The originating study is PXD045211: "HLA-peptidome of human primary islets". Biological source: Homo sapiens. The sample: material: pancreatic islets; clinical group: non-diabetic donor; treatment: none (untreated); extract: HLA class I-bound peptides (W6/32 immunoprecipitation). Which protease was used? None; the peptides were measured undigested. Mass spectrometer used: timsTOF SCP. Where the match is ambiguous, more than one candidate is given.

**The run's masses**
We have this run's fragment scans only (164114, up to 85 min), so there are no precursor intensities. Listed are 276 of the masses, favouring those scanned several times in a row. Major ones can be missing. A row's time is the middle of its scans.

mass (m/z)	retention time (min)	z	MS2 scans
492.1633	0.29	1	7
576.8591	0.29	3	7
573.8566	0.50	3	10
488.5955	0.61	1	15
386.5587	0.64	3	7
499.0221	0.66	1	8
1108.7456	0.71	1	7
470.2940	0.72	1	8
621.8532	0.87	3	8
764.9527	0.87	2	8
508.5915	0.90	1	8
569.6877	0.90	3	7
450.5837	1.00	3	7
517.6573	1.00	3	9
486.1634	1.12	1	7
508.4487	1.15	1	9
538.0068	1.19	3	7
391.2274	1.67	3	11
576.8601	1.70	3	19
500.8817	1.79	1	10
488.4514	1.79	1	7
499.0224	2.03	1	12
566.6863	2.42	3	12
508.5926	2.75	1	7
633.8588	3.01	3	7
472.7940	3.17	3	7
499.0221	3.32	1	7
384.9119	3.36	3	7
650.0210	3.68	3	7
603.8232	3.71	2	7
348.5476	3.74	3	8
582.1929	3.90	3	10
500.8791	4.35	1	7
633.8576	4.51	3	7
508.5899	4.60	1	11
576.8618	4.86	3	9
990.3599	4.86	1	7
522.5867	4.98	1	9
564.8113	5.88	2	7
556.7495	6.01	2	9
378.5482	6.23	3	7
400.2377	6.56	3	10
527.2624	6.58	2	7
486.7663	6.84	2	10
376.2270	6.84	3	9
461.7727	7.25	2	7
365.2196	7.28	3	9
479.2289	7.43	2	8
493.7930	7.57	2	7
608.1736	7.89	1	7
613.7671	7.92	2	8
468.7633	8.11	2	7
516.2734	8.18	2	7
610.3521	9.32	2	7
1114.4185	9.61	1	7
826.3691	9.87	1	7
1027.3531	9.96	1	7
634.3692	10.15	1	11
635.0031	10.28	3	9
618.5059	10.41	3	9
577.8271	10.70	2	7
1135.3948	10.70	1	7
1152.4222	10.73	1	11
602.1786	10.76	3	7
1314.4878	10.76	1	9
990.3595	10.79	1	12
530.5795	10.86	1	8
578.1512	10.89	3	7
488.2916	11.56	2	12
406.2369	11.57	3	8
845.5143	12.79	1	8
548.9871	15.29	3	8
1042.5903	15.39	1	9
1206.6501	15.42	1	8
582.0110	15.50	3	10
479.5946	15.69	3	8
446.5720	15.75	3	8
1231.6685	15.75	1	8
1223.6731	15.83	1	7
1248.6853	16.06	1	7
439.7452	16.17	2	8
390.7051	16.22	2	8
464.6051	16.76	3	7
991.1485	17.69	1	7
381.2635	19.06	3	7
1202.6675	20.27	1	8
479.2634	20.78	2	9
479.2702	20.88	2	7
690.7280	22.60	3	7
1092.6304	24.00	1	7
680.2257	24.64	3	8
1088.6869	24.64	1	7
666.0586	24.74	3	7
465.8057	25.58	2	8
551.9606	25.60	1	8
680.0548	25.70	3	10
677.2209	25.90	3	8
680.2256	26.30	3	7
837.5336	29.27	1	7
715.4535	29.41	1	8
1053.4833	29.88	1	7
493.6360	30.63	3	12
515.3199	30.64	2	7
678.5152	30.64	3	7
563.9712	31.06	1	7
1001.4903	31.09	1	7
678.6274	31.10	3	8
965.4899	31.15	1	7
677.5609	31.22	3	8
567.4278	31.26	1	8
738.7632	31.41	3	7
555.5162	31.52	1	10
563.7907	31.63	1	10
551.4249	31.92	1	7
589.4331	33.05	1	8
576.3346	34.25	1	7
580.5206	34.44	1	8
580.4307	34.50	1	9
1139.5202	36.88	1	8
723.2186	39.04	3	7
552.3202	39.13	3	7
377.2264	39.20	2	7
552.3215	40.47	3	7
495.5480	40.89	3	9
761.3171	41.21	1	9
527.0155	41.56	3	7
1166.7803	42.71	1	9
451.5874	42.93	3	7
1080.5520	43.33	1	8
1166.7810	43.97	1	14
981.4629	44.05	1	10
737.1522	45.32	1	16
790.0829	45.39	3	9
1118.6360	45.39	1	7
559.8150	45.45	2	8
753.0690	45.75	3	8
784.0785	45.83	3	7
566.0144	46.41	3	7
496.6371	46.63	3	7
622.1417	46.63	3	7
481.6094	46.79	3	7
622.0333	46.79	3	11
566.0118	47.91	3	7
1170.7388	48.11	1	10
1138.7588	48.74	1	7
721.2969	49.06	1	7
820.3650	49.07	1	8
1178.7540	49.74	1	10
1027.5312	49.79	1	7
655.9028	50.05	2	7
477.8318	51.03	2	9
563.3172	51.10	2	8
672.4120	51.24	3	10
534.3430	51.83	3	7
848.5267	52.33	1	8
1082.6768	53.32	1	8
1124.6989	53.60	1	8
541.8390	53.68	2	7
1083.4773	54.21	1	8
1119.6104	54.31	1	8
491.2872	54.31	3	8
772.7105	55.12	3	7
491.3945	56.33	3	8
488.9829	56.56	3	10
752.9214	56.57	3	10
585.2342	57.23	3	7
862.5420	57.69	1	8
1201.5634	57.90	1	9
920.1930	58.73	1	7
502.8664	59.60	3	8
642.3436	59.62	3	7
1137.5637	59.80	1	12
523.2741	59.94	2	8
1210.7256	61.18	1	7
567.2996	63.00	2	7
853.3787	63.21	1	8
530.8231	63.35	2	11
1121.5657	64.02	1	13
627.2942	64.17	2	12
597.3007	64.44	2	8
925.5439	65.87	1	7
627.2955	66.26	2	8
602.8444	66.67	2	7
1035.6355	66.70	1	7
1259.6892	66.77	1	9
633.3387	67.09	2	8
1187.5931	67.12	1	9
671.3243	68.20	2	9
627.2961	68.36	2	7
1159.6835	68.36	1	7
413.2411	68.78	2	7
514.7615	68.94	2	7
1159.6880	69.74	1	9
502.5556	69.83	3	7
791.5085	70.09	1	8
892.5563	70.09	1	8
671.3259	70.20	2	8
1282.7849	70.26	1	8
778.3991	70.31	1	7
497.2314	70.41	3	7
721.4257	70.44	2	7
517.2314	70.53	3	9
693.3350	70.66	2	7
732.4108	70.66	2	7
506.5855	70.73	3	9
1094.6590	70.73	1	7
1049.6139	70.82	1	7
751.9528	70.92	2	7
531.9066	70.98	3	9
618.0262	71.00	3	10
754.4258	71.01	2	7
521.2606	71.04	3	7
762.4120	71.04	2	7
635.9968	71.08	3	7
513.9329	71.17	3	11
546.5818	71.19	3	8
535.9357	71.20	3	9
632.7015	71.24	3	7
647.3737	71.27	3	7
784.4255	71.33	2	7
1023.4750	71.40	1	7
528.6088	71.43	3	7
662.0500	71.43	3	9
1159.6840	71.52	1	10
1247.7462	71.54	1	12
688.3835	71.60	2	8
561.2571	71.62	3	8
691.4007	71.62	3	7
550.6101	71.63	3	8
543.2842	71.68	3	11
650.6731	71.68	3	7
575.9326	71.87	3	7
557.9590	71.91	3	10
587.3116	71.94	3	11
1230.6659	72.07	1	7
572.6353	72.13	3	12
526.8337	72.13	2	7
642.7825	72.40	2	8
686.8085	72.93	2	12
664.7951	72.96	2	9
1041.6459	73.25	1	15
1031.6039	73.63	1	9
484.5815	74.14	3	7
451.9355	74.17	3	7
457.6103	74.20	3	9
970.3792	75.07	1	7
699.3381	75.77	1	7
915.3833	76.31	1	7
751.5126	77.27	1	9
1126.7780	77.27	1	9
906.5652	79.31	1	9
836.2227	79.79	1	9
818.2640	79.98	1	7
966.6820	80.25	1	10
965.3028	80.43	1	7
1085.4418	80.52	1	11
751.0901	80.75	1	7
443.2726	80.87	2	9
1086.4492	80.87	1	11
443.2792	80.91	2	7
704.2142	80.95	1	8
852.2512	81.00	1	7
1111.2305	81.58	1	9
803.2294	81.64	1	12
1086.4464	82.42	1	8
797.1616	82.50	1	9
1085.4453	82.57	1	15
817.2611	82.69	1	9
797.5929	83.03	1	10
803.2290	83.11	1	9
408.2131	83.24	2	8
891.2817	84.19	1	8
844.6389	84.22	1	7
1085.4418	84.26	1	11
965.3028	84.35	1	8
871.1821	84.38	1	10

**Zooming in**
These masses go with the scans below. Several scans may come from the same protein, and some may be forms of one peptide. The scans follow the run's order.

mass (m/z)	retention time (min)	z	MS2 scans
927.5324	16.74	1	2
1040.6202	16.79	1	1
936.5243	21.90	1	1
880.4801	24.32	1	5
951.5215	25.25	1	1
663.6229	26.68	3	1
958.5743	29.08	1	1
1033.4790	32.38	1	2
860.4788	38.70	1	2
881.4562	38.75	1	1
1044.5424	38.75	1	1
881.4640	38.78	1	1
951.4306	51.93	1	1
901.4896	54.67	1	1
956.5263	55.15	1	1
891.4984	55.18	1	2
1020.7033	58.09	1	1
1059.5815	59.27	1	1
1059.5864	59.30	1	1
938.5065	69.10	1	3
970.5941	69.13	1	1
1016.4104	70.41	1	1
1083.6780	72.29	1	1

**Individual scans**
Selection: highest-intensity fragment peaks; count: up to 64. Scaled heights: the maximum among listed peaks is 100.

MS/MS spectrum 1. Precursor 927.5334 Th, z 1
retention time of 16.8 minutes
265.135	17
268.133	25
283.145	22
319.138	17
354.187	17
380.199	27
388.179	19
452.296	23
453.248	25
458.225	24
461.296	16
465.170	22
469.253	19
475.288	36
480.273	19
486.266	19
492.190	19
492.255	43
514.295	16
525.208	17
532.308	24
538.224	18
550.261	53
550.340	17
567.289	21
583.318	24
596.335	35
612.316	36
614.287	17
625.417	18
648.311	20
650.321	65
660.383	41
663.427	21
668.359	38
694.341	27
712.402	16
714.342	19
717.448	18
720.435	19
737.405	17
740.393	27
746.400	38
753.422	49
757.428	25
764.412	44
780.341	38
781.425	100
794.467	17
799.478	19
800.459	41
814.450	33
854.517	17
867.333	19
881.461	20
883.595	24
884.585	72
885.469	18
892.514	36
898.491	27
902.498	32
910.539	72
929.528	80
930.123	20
Suggested sequence: LGPQGNTIK
Confidence in the match: confident
Protein: KH domain-containing, RNA-binding, signal transduction-associated protein 1 (KHDRBS1, Q07666)
Explained peaks:
* 475.288 = y4
* 532.308 = y5
* 660.383 = y6
* 757.428 = y7
* 814.450 = y8
* 453.248 = b5
* 567.289 = b6
* 668.359 = b7
* 781.425 = b8
* 514.295 = y5-H2O
* 740.393 = y7-NH3
* 550.261 = b6-NH3
* 650.321 = b7-H2O
* 764.412 = b8-NH3
* 753.422 = a8
* 283.145 = int(GPQ)

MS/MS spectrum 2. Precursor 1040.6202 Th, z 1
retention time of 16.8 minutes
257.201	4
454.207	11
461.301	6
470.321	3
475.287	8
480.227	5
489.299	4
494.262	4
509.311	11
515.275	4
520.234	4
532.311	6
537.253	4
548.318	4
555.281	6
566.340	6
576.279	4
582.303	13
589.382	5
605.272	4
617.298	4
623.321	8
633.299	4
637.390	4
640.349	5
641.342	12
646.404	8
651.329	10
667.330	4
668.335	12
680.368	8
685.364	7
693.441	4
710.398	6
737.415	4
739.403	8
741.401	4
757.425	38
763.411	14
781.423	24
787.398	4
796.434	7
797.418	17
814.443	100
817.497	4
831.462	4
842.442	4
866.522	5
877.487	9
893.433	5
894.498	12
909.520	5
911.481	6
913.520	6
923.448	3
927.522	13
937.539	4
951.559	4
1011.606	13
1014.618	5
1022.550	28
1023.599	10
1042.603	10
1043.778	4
Against scan 1, this peptide measures about 113.09 Da heavier. The peaks in common include scan 1's y4, y5, y7 and y8. Moved by the same mass: scan 1's b5 to 566.340 (b6 here), b6 to 680.368 (b7 here), b8 to 894.498 (b9 here).
Suggested sequence: ILGPQGNTIK
Confidence in the match: confident
Protein: KH domain-containing, RNA-binding, signal transduction-associated protein 1 (KHDRBS1, Q07666)
Explained peaks:
* 475.287 = y4
* 532.311 = y5
* 757.425 = y7
* 814.443 = y8
* 927.522 = y9
* 509.311 = b5
* 566.340 = b6
* 680.368 = b7
* 781.423 = b8
* 894.498 = b9
* 515.275 = y5-NH3
* 739.403 = y7-H2O
* 796.434 = y8-H2O
* 797.418 = y8-NH3
* 909.520 = y9-H2O
* 548.318 = b6-H2O
* 763.411 = b8-H2O
* 877.487 = b9-NH3
* 866.522 = a9
* 1023.599 = precursor-NH3

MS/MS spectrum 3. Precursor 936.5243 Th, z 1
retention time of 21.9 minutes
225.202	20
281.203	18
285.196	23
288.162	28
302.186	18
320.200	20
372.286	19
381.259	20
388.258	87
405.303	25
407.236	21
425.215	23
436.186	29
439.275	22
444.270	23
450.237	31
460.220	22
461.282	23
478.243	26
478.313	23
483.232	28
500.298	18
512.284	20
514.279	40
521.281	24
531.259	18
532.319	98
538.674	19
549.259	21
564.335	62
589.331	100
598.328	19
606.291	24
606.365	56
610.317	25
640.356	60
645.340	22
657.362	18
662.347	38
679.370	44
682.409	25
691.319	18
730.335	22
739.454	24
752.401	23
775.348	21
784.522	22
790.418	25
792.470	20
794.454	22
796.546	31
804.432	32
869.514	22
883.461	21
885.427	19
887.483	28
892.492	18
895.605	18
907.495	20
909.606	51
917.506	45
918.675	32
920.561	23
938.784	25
Suggested sequence: ALYGGSLQK
Confidence in the match: confident
Protein: GPI inositol-deacylase (PGAP1, Q75T13)
Explained peaks:
* 388.258 = y3
* 532.319 = y5
* 589.331 = y6
* 752.401 = y7
* 549.259 = b6
* 662.347 = b7
* 790.418 = b8
* 531.259 = b6-H2O
* 320.200 = a3
* 521.281 = a6

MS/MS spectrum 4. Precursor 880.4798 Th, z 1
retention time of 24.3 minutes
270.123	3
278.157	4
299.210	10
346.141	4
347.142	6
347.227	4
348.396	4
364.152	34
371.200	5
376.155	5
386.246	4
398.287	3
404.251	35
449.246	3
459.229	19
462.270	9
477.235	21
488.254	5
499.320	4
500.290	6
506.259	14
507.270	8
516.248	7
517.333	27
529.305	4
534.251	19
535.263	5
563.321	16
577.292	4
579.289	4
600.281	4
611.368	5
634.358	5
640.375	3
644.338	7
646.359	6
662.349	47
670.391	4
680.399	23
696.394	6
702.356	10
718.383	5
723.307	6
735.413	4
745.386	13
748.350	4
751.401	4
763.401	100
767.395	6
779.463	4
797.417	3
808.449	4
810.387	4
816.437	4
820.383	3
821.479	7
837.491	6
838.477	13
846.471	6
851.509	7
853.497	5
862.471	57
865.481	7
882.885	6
Suggested sequence: EAYLGKTV
Confidence in the match: confident
Protein: Heat shock cognate 71 kDa protein (HSPA8, P11142)
Explained peaks:
* 347.227 = y3
* 404.251 = y4
* 517.333 = y5
* 680.399 = y6
* 364.152 = b3
* 477.235 = b4
* 534.251 = b5
* 662.349 = b6
* 763.401 = b7
* 386.246 = y4-H2O
* 499.320 = y5-H2O
* 459.229 = b4-H2O
* 516.248 = b5-H2O
* 644.338 = b6-H2O
* 745.386 = b7-H2O
* 449.246 = a4
* 506.259 = a5
* 634.358 = a6
* 735.413 = a7
* 862.471 = precursor-H2O
* 299.210 = int(LGK)
* 462.270 = int(YLGK)
* 507.270 = a5 isotope
* 535.263 = b5 isotope

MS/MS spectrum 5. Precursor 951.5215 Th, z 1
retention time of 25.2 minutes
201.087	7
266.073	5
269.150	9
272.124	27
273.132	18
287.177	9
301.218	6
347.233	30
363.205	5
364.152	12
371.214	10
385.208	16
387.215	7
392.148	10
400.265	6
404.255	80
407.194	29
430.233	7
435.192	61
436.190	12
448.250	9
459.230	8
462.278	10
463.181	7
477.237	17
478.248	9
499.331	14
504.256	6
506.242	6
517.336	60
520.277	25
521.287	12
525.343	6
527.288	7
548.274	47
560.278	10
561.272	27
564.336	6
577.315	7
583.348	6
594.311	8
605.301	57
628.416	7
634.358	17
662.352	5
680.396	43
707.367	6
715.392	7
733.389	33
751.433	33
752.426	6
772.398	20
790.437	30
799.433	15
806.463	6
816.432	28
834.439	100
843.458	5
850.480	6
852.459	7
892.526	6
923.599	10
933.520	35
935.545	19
Relative to scan 4, the neutral mass is about 71.04 Da heavier. Shared peaks include that scan's y3, y4, y5 and y6. Moved by the same mass: that scan's b3 to 435.192 (b4 here), b4 to 548.274 (b5 here), b5 to 605.301 (b6 here), b6 to 733.389 (b7 here), b7 to 834.439 (b8 here).
Suggested sequence: AEAYLGKTV
Confidence in the match: confident
Protein: Heat shock cognate 71 kDa protein (HSPA8, P11142)
Explained peaks:
* 347.233 = y3
* 404.255 = y4
* 517.336 = y5
* 680.396 = y6
* 751.433 = y7
* 201.087 = b2
* 272.124 = b3
* 435.192 = b4
* 548.274 = b5
* 605.301 = b6
* 733.389 = b7
* 834.439 = b8
* 387.215 = y4-NH3
* 499.331 = y5-H2O
* 715.392 = b7-H2O
* 816.432 = b8-H2O
* 407.194 = a4
* 520.277 = a5
* 933.520 = precursor-H2O
* 287.177 = int(GKT)
* 364.152 = int(EAY)
* 462.278 = int(YLGK)
* 477.237 = int(EAYL)
* 436.190 = b4 isotope
* 478.248 = int(EAYL) isotope
* 521.287 = a5 isotope
* 752.426 = y7 isotope

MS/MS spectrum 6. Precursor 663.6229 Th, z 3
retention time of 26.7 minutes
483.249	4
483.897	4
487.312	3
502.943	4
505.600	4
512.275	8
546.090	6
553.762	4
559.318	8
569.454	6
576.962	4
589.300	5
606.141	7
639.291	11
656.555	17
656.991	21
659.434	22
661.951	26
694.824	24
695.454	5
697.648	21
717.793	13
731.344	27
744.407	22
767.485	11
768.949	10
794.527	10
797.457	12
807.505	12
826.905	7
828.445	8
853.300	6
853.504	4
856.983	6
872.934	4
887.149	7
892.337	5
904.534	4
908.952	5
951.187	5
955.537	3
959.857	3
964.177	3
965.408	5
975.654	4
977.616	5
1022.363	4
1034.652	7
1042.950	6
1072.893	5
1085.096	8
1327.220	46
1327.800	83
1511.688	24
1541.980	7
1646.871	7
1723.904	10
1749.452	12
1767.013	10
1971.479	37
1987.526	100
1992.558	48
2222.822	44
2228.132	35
Suggested sequence: not identified

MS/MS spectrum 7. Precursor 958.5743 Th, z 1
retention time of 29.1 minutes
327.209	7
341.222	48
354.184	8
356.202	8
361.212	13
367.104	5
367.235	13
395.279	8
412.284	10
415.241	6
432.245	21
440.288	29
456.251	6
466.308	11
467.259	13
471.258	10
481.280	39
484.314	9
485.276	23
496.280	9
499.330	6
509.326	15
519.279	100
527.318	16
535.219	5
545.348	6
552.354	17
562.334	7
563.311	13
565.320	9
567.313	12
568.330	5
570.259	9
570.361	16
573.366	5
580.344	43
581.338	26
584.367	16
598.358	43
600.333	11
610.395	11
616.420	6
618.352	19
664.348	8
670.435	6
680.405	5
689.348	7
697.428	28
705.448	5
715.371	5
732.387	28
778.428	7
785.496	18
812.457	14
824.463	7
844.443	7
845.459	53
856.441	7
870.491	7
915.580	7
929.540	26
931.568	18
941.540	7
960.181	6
Suggested sequence: ILNVSAVDK
Confidence in the match: confident
Protein: Heat shock cognate 71 kDa protein (HSPA8, P11142)
Explained peaks:
* 361.212 = y3
* 432.245 = y4
* 519.279 = y5
* 618.352 = y6
* 732.387 = y7
* 845.459 = y8
* 341.222 = b3
* 440.288 = b4
* 527.318 = b5
* 598.358 = b6
* 697.428 = b7
* 812.457 = b8
* 600.333 = y6-H2O
* 715.371 = y7-NH3
* 580.344 = b6-H2O
* 581.338 = b6-NH3
* 680.405 = b7-NH3
* 499.330 = a5
* 570.361 = a6
* 941.540 = precursor-NH3
* 327.209 = int(LNV)

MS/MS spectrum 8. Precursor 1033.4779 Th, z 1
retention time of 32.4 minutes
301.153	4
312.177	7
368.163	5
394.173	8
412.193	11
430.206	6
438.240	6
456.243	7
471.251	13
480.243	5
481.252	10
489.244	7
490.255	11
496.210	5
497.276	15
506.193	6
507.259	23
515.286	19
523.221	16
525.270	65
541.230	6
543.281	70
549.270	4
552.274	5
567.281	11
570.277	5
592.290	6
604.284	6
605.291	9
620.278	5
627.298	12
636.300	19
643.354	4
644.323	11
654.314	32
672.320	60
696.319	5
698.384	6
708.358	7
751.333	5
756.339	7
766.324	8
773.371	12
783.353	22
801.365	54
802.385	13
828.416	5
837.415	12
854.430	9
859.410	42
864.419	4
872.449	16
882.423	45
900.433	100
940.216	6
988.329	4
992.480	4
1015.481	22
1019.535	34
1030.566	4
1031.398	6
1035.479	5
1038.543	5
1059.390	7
Suggested sequence: SSGPTIEEVD
Confidence in the match: confident
Protein: Heat shock cognate 71 kDa protein (HSPA8, P11142)
Explained peaks:
* 604.284 = y5
* 802.385 = y7
* 859.410 = y8
* 543.281 = b6
* 672.320 = b7
* 801.365 = b8
* 900.433 = b9
* 525.270 = b6-H2O
* 654.314 = b7-H2O
* 783.353 = b8-H2O
* 882.423 = b9-H2O
* 515.286 = a6
* 644.323 = a7
* 773.371 = a8
* 872.449 = a9
* 471.251 = int(IEEV)
* 570.277 = int(PTIEE)

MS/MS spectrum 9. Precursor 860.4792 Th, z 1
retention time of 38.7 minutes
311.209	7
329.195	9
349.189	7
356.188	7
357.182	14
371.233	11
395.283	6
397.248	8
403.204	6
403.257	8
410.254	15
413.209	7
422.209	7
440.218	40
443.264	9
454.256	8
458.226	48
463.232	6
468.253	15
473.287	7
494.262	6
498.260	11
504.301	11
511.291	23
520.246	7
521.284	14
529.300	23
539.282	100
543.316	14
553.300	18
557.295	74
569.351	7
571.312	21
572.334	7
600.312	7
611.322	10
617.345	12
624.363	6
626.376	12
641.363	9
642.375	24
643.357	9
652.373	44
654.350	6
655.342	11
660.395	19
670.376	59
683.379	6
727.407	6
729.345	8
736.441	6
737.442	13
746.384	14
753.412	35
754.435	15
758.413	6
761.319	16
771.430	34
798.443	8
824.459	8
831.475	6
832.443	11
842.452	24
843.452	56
Suggested sequence: AEVGTVLTA
Confidence in the match: fairly confident
Could also be: LADGTIVTA - doubtful
More than one peptide fits the precursor and some of the fragments.
Protein: Ubiquitin carboxyl-terminal hydrolase 40 (USP40, Q9NVE5)
Explained peaks (first sequence):
* 403.257 = y4
* 504.301 = y5
* 660.395 = y7
* 357.182 = b4
* 458.226 = b5
* 557.295 = b6
* 670.376 = b7
* 771.430 = b8
* 543.316 = y6-H2O
* 642.375 = y7-H2O
* 440.218 = b5-H2O
* 539.282 = b6-H2O
* 652.373 = b7-H2O
* 753.412 = b8-H2O
* 529.300 = a6
* 843.452 = precursor-NH3
* 371.233 = int(GTVL)

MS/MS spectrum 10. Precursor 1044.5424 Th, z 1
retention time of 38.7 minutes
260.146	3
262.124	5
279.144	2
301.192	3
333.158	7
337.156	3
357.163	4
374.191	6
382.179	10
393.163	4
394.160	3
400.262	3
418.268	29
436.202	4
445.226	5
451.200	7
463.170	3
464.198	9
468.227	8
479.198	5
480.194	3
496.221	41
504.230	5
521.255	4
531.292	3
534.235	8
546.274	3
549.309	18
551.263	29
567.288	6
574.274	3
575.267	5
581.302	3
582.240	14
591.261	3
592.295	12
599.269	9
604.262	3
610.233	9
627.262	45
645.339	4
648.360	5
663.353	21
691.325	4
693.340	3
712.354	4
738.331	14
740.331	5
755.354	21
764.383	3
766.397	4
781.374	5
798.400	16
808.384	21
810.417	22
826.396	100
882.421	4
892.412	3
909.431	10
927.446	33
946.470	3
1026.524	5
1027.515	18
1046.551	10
Suggested sequence: YAFNMKATV
Confidence in the match: fairly confident
Protein: Heat shock cognate 71 kDa protein (HSPA8, P11142)
Explained peaks:
* 418.268 = y4
* 549.309 = y5
* 663.353 = y6
* 810.417 = y7
* 382.179 = b3
* 496.221 = b4
* 627.262 = b5
* 755.354 = b6
* 826.396 = b7
* 927.446 = b8
* 400.262 = y4-H2O
* 645.339 = y6-H2O
* 479.198 = b4-NH3
* 610.233 = b5-NH3
* 738.331 = b6-NH3
* 808.384 = b7-H2O
* 909.431 = b8-H2O
* 468.227 = a4
* 599.269 = a5
* 798.400 = a7
* 260.146 = int(MK)
* 262.124 = int(FN)
* 301.192 = int(KAT)
* 333.158 = int(AFN)
* 374.191 = int(NMK)
* 393.163 = int(FNM)
* 445.226 = int(NMKA)
* 464.198 = int(AFNM)
* 521.255 = int(FNMK)
* 480.194 = b4-NH3 isotope

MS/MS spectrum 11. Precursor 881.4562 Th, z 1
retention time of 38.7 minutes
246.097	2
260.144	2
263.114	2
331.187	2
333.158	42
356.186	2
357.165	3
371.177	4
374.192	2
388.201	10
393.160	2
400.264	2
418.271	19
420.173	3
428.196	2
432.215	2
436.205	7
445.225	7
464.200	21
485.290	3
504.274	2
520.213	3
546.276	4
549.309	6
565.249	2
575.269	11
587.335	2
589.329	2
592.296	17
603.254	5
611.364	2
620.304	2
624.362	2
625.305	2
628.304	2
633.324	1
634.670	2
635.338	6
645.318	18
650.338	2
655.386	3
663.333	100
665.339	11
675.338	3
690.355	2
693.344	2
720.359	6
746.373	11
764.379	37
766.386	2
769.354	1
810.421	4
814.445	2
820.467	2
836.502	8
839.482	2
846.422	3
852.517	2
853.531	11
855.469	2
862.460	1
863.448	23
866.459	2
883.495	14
Compared with scan 10, this peptide measures about 163.09 Da lighter. Recurring here: scan 10's y4, y5 and y7.
Suggested sequence: AFNMKATV
Confidence in the match: confident
Protein: Heat shock cognate 71 kDa protein (HSPA8, P11142)
Explained peaks:
* 418.271 = y4
* 549.309 = y5
* 810.421 = y7
* 333.158 = b3
* 464.200 = b4
* 592.296 = b5
* 663.333 = b6
* 764.379 = b7
* 400.264 = y4-H2O
* 575.269 = b5-NH3
* 645.318 = b6-H2O
* 746.373 = b7-H2O
* 436.205 = a4
* 635.338 = a6
* 863.448 = precursor-H2O
* 246.097 = int(NM)
* 260.144 = int(MK)
* 331.187 = int(MKA)
* 374.192 = int(NMK)
* 393.160 = int(FNM)
* 445.225 = int(NMKA)

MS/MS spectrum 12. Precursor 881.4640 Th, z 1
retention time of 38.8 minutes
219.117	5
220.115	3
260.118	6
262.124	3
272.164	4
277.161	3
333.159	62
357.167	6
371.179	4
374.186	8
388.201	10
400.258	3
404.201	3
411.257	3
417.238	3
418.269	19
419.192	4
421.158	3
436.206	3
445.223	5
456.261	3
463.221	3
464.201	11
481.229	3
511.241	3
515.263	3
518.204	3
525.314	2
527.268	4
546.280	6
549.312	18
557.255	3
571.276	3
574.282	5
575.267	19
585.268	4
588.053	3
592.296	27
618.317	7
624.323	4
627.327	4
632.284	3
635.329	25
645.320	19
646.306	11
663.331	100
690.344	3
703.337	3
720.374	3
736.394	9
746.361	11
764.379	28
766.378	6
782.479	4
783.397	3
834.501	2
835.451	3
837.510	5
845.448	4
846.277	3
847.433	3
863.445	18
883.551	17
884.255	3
The same precursor as scan 11 and at about the same time. Recurring here: scan 11's b3, b4, b5, b6, b7, y4 and y5.
Suggested sequence: AFNMKATV
Confidence in the match: confident
Protein: Heat shock cognate 71 kDa protein (HSPA8, P11142)
Explained peaks:
* 418.269 = y4
* 549.312 = y5
* 219.117 = b2
* 333.159 = b3
* 464.201 = b4
* 592.296 = b5
* 663.331 = b6
* 764.379 = b7
* 272.164 = y3-H2O
* 400.258 = y4-H2O
* 574.282 = b5-H2O
* 575.267 = b5-NH3
* 645.320 = b6-H2O
* 646.306 = b6-NH3
* 436.206 = a4
* 736.394 = a7
* 863.445 = precursor-H2O
* 262.124 = int(FN)
* 374.186 = int(NMK)
* 445.223 = int(NMKA)

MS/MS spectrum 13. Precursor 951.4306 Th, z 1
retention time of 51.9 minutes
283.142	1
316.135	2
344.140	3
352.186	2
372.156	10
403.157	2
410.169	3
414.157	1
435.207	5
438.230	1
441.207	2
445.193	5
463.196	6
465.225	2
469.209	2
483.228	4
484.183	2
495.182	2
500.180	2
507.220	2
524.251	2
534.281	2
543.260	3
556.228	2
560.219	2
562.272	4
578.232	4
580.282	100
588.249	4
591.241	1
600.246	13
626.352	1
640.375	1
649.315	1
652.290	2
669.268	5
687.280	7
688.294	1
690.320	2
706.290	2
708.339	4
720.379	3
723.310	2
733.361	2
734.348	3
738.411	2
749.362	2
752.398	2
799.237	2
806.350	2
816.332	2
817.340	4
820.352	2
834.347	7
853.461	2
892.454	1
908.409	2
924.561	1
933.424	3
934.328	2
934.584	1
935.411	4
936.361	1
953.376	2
Suggested sequence: DAGQPMSFV
Confidence in the match: confident
Protein: Nucleosome assembly protein 1-like 1 (NAP1L1, P55209)
Explained peaks:
* 352.186 = y3
* 483.228 = y4
* 580.282 = y5
* 708.339 = y6
* 372.156 = b4
* 469.209 = b5
* 600.246 = b6
* 687.280 = b7
* 834.347 = b8
* 465.225 = y4-H2O
* 562.272 = y5-H2O
* 669.268 = b7-H2O
* 816.332 = b8-H2O
* 441.207 = a5
* 806.350 = a8
* 933.424 = precursor-H2O
* 283.142 = int(GQP)
* 316.135 = int(PMS)
* 463.196 = int(PMSF)
* 688.294 = b7 isotope

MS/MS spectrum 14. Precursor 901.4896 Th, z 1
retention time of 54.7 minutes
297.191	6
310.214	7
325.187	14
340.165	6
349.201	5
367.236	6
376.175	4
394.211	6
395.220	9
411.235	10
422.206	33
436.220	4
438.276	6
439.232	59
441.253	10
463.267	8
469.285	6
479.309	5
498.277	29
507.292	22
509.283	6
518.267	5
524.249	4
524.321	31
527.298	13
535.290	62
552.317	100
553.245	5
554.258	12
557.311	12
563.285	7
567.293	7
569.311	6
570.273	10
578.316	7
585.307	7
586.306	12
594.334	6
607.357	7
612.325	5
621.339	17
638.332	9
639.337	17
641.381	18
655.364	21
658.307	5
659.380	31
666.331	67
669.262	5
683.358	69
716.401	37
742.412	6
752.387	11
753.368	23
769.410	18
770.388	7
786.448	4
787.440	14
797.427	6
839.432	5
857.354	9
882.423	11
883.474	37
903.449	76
Suggested sequence: NAGPVIMSI
Confidence in the match: confident
Protein: Polyadenylate-binding protein 2 (PABPN1, Q86U42)
Explained peaks:
* 463.267 = y4
* 659.380 = y6
* 716.401 = y7
* 787.440 = y8
* 340.165 = b4
* 439.232 = b5
* 552.317 = b6
* 683.358 = b7
* 770.388 = b8
* 641.381 = y6-H2O
* 422.206 = b5-NH3
* 535.290 = b6-NH3
* 666.331 = b7-NH3
* 752.387 = b8-H2O
* 753.368 = b8-NH3
* 411.235 = a5
* 524.321 = a6
* 655.364 = a7
* 883.474 = precursor-H2O
* 310.214 = int(PVI)
* 325.187 = int(AGPV)
* 367.236 = int(GPVI)
* 441.253 = int(PVIM)

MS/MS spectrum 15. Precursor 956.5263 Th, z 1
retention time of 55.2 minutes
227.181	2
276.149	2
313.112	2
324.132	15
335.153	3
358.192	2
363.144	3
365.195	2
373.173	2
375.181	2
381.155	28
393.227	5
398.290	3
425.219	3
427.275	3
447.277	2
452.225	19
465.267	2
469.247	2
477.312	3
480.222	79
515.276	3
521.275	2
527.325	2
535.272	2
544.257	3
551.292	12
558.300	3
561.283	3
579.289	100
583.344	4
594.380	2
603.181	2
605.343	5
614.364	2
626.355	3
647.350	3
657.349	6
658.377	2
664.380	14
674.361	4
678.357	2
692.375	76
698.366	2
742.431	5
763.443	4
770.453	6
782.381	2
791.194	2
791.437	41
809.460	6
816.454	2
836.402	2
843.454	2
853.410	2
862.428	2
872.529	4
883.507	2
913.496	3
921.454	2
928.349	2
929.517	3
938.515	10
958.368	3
Suggested sequence: DAHGVVIVF
Confidence in the match: confident
Protein: Intraflagellar transport protein 22 homolog (IFT22, Q9H7X7)
Explained peaks:
* 477.312 = y4
* 770.453 = y7
* 324.132 = b3
* 381.155 = b4
* 480.222 = b5
* 579.289 = b6
* 692.375 = b7
* 791.437 = b8
* 363.144 = b4-H2O
* 561.283 = b6-H2O
* 674.361 = b7-H2O
* 452.225 = a5
* 551.292 = a6
* 664.380 = a7
* 763.443 = a8
* 938.515 = precursor-H2O
* 365.195 = int(AHGV)
* 393.227 = int(HGVV)

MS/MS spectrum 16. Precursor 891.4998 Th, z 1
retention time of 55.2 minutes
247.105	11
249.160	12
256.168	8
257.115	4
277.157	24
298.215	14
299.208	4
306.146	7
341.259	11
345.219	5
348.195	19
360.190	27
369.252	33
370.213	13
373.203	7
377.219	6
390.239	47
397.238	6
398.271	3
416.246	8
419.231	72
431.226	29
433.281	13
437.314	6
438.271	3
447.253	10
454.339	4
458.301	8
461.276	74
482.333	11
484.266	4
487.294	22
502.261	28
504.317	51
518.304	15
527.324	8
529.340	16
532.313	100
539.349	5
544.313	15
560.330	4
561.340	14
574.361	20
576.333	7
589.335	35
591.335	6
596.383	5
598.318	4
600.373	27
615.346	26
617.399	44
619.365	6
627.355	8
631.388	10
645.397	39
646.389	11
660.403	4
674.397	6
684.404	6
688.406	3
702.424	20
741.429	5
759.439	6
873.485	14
Suggested sequence: YLLAALGGN
Confidence in the match: confident
Protein: Large ribosomal subunit protein P2 (RPLP2, P05387)
Explained peaks:
* 247.105 = y3
* 360.190 = y4
* 431.226 = y5
* 502.261 = y6
* 615.346 = y7
* 277.157 = b2
* 390.239 = b3
* 461.276 = b4
* 532.313 = b5
* 645.397 = b6
* 702.424 = b7
* 759.439 = b8
* 598.318 = y7-NH3
* 684.404 = b7-H2O
* 741.429 = b8-H2O
* 249.160 = a2
* 433.281 = a4
* 504.317 = a5
* 617.399 = a6
* 873.485 = precursor-H2O
* 256.168 = int(LAA)
* 298.215 = int(LLA)
* 369.252 = int(LLAA)

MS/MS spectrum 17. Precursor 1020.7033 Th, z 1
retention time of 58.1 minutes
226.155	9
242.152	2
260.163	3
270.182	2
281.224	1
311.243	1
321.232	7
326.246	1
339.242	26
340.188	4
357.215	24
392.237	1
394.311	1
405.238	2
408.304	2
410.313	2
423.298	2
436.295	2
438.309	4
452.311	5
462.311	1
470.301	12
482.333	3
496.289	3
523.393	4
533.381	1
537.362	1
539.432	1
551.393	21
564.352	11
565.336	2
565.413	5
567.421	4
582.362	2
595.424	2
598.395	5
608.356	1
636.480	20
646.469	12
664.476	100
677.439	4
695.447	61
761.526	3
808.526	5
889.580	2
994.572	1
Suggested sequence: VLIPKLPQL
Confidence in the match: confident
Protein: ORM1-like protein 3 (ORMDL3, Q8N138)
Explained peaks:
* 260.163 = y2
* 357.215 = y3
* 470.301 = y4
* 598.395 = y5
* 695.447 = y6
* 808.526 = y7
* 326.246 = b3
* 423.298 = b4
* 551.393 = b5
* 664.476 = b6
* 761.526 = b7
* 889.580 = b8
* 242.152 = y2-H2O
* 533.381 = b5-H2O
* 646.469 = b6-H2O
* 523.393 = a5
* 636.480 = a6
* 226.155 = int(PK)
* 339.242 = int(IPK)
* 436.295 = int(PKLP)
* 564.352 = int(PKLPQ)

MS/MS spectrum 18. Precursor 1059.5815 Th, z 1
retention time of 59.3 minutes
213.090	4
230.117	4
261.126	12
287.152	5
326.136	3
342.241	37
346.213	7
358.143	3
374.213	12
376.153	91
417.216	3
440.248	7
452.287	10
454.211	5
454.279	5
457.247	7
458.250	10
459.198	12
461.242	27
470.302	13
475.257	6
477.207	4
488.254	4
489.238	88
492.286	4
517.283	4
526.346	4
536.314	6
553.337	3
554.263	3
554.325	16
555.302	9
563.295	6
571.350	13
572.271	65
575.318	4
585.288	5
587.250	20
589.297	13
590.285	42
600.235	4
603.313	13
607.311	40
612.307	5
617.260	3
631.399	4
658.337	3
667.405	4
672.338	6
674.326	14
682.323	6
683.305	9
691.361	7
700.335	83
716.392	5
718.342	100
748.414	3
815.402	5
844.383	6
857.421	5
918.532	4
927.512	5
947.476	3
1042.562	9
Suggested sequence: DPYITQPII
Confidence in the match: confident
Protein: Phosphoinositide 3-kinase regulatory subunit 4 (PIK3R4, Q99570)
Explained peaks:
* 342.241 = y3
* 470.302 = y4
* 571.350 = y5
* 213.090 = b2
* 376.153 = b3
* 489.238 = b4
* 590.285 = b5
* 718.342 = b6
* 815.402 = b7
* 452.287 = y4-H2O
* 553.337 = y5-H2O
* 554.325 = y5-NH3
* 667.405 = y6-NH3
* 927.512 = y8-NH3
* 572.271 = b5-H2O
* 700.335 = b6-H2O
* 461.242 = a4
* 1042.562 = precursor-NH3
* 230.117 = int(TQ)
* 261.126 = int(PY)
* 374.213 = int(PYI)
* 440.248 = int(ITQP)
* 475.257 = int(PYIT)
* 603.313 = int(PYITQ)

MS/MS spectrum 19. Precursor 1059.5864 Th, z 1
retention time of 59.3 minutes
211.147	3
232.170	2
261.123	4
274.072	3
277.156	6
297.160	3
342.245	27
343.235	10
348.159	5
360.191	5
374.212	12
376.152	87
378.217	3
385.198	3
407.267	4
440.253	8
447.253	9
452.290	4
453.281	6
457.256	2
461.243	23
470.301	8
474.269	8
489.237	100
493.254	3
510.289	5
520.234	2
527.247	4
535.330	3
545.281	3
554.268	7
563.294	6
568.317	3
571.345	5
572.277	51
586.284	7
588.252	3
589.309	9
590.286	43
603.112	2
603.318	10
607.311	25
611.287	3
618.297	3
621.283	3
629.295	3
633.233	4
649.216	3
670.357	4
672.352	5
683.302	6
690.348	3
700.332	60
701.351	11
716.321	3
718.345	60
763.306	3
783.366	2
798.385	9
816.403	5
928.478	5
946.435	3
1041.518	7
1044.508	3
Same precursor as scan 18 and at about the same time. Shared peaks include that scan's b3, b4, b5, b6, y3, y4 and y5.
Suggested sequence: DPYITQPII
Confidence in the match: confident
Protein: Phosphoinositide 3-kinase regulatory subunit 4 (PIK3R4, Q99570)
Explained peaks:
* 342.245 = y3
* 470.301 = y4
* 571.345 = y5
* 376.152 = b3
* 489.237 = b4
* 590.286 = b5
* 718.345 = b6
* 928.478 = b8
* 452.290 = y4-H2O
* 572.277 = b5-H2O
* 700.332 = b6-H2O
* 348.159 = a3
* 461.243 = a4
* 690.348 = a6
* 211.147 = int(PI)
* 261.123 = int(PY)
* 277.156 = int(YI)
* 374.212 = int(PYI)
* 440.253 = int(ITQP)
* 603.318 = int(PYITQ)

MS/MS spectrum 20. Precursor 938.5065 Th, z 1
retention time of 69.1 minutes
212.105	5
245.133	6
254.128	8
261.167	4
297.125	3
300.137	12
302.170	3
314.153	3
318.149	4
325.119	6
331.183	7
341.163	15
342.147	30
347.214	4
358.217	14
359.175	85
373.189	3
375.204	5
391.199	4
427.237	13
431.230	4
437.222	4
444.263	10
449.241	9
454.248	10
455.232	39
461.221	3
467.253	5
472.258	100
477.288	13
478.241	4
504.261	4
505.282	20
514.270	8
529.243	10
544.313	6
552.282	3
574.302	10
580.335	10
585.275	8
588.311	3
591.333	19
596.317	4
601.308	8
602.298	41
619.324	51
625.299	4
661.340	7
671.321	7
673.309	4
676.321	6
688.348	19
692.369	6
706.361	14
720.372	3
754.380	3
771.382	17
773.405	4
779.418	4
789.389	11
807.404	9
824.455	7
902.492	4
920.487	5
Suggested sequence: NPFLFSTI
Confidence in the match: confident
Protein: THAP domain-containing protein 5 (THAP5, Q7Z6K1)
Explained peaks:
* 467.253 = y4
* 580.335 = y5
* 824.455 = y7
* 212.105 = b2
* 359.175 = b3
* 472.258 = b4
* 619.324 = b5
* 706.361 = b6
* 807.404 = b7
* 302.170 = y3-H2O
* 449.241 = y4-H2O
* 454.248 = b4-H2O
* 455.232 = b4-NH3
* 601.308 = b5-H2O
* 602.298 = b5-NH3
* 688.348 = b6-H2O
* 789.389 = b7-H2O
* 331.183 = a3
* 444.263 = a4
* 591.333 = a5
* 779.418 = a7
* 920.487 = precursor-H2O
* 245.133 = int(PF)
* 358.217 = int(PFL)
* 505.282 = int(PFLF)

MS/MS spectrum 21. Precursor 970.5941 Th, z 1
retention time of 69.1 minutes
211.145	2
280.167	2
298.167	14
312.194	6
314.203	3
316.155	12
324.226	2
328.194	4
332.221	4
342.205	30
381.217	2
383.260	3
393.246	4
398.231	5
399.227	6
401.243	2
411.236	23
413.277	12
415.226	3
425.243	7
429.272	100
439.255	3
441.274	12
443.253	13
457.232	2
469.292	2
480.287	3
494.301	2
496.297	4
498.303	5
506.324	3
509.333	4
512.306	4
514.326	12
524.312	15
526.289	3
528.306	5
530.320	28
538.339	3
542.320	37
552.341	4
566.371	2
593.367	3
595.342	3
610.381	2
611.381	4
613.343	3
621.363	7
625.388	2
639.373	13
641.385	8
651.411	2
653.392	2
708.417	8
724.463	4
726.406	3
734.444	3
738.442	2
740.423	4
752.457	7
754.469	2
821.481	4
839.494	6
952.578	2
Suggested sequence: LLDVTPLSL
Confidence in the match: confident
Protein: Heat shock cognate 71 kDa protein (HSPA8, P11142) (or a close relative)
Explained peaks:
* 332.221 = y3
* 429.272 = y4
* 530.320 = y5
* 342.205 = b3
* 441.274 = b4
* 542.320 = b5
* 639.373 = b6
* 752.457 = b7
* 839.494 = b8
* 314.203 = y3-H2O
* 512.306 = y5-H2O
* 611.381 = y6-H2O
* 726.406 = y7-H2O
* 524.312 = b5-H2O
* 621.363 = b6-H2O
* 734.444 = b7-H2O
* 821.481 = b8-H2O
* 413.277 = a4
* 514.326 = a5
* 724.463 = a7
* 952.578 = precursor-H2O
* 211.145 = int(PL)
* 312.194 = int(TPL)
* 316.155 = int(DVT)
* 399.227 = int(TPLS)

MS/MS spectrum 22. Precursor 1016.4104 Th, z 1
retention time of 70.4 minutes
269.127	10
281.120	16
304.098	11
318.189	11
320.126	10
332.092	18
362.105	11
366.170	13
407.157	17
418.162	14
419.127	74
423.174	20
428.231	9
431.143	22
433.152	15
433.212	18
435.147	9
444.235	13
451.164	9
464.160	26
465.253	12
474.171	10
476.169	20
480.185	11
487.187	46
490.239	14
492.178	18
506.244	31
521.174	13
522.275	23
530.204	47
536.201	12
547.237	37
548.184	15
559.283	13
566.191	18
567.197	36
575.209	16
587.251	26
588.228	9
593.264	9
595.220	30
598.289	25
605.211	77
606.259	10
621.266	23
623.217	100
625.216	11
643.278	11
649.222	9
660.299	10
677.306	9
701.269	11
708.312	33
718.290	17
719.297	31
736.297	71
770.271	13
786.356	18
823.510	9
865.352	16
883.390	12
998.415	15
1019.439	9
Suggested sequence: DDMGFGLFD
Confidence in the match: confident
Protein: Large ribosomal subunit protein P2 (RPLP2, P05387) (or a close relative)
Explained peaks:
* 281.120 = y2
* 598.289 = y5
* 786.356 = y7
* 362.105 = b3
* 419.127 = b4
* 566.191 = b5
* 623.217 = b6
* 736.297 = b7
* 883.390 = b8
* 433.212 = y4-H2O
* 548.184 = b5-H2O
* 605.211 = b6-H2O
* 718.290 = b7-H2O
* 865.352 = b8-H2O
* 595.220 = a6
* 708.312 = a7
* 998.415 = precursor-H2O
* 304.098 = int(DMG)
* 318.189 = int(FGL)
* 451.164 = int(DMGF)
* 465.253 = int(FGLF)

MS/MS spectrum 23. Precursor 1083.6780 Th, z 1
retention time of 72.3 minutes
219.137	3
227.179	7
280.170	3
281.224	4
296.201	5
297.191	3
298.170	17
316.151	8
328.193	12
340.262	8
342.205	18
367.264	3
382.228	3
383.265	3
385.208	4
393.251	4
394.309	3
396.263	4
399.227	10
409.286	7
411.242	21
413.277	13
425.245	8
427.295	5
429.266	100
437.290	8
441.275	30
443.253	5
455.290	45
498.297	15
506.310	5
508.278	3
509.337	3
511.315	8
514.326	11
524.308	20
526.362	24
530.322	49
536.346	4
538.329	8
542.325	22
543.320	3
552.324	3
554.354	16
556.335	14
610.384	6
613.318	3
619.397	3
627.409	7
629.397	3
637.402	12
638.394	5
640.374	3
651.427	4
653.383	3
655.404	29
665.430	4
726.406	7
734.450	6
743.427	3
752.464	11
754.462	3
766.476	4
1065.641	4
Relative to scan 21, the neutral mass is about 113.08 Da heavier. Shared peaks include scan 21's y4 and y5. Moved by the same mass: that scan's b3 to 455.290 (b4 here), b4 to 554.354 (b5 here), b5 to 655.404 (b6 here), b6 to 752.464 (b7 here).
Suggested sequence: LLLDVTPLSL
Confidence in the match: confident
Protein: Heat shock cognate 71 kDa protein (HSPA8, P11142) (or a close relative)
Explained peaks:
* 219.137 = y2
* 429.266 = y4
* 530.322 = y5
* 629.397 = y6
* 227.179 = b2
* 340.262 = b3
* 455.290 = b4
* 554.354 = b5
* 655.404 = b6
* 752.464 = b7
* 726.406 = y7-H2O
* 536.346 = b5-H2O
* 637.402 = b6-H2O
* 734.450 = b7-H2O
* 427.295 = a4
* 526.362 = a5
* 627.409 = a6
* 1065.641 = precursor-H2O
* 316.151 = int(DVT)
* 328.193 = int(LDV)
* 342.205 = int(LLD)
* 399.227 = int(TPLS)
* 441.275 = int(LLDV)

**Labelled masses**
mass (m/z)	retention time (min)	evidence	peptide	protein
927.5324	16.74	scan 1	LGPQGNTIK	KHDRBS1
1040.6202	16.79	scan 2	ILGPQGNTIK	KHDRBS1
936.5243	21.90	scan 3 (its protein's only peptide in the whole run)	ALYGGSLQK	PGAP1 (rests on one peptide)
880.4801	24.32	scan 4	EAYLGKTV	HSPA8
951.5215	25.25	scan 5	AEAYLGKTV	HSPA8
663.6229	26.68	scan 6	unassigned	-
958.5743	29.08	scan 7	ILNVSAVDK	HSPA8
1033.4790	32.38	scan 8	SSGPTIEEVD	HSPA8
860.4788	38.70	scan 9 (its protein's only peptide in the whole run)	AEVGTVLTA	USP40 (rests on one peptide)
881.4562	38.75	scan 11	AFNMKATV	HSPA8
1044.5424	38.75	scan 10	YAFNMKATV	HSPA8
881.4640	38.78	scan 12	AFNMKATV	HSPA8
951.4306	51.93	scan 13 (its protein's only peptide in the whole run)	DAGQPMSFV	NAP1L1 (rests on one peptide)
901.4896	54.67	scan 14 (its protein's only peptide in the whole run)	NAGPVIMSI	PABPN1 (rests on one peptide)
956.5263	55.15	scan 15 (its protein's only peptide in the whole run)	DAHGVVIVF	IFT22 (rests on one peptide)
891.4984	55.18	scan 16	YLLAALGGN	RPLP2
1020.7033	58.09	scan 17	VLIPKLPQL	ORMDL3
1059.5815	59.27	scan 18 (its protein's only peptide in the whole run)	DPYITQPII	PIK3R4 (rests on one peptide)
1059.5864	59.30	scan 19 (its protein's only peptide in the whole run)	DPYITQPII	PIK3R4 (rests on one peptide)
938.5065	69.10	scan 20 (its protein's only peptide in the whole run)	NPFLFSTI	THAP5 (rests on one peptide)
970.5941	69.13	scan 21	LLDVTPLSL	HSPA8 (or a close relative)
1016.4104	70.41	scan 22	DDMGFGLFD	RPLP2 (or a close relative)
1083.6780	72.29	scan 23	LLLDVTPLSL	HSPA8 (or a close relative)

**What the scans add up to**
- Scans 1 and 2: 2 peptides of KH domain-containing, RNA-binding, signal transduction-associated protein 1 (KHDRBS1, Q07666). These scans cover residues 176-185 of its 443 residues.
- Scans 4, 5, 7, 8, 10, 11, 12, 21 and 23: 8 peptides of Heat shock cognate 71 kDa protein (HSPA8, P11142). These scans cover residues 131-139, 392-401, 485-493, 545-553 and 637-646 of its 646 residues. 2 of the peptides could also come from a close relative.
- Scans 16 and 22: 2 peptides of Large ribosomal subunit protein P2 (RPLP2, P05387). These scans cover residues 7-15 and 107-115 of its 115 residues. 1 of the peptides could also come from a close relative.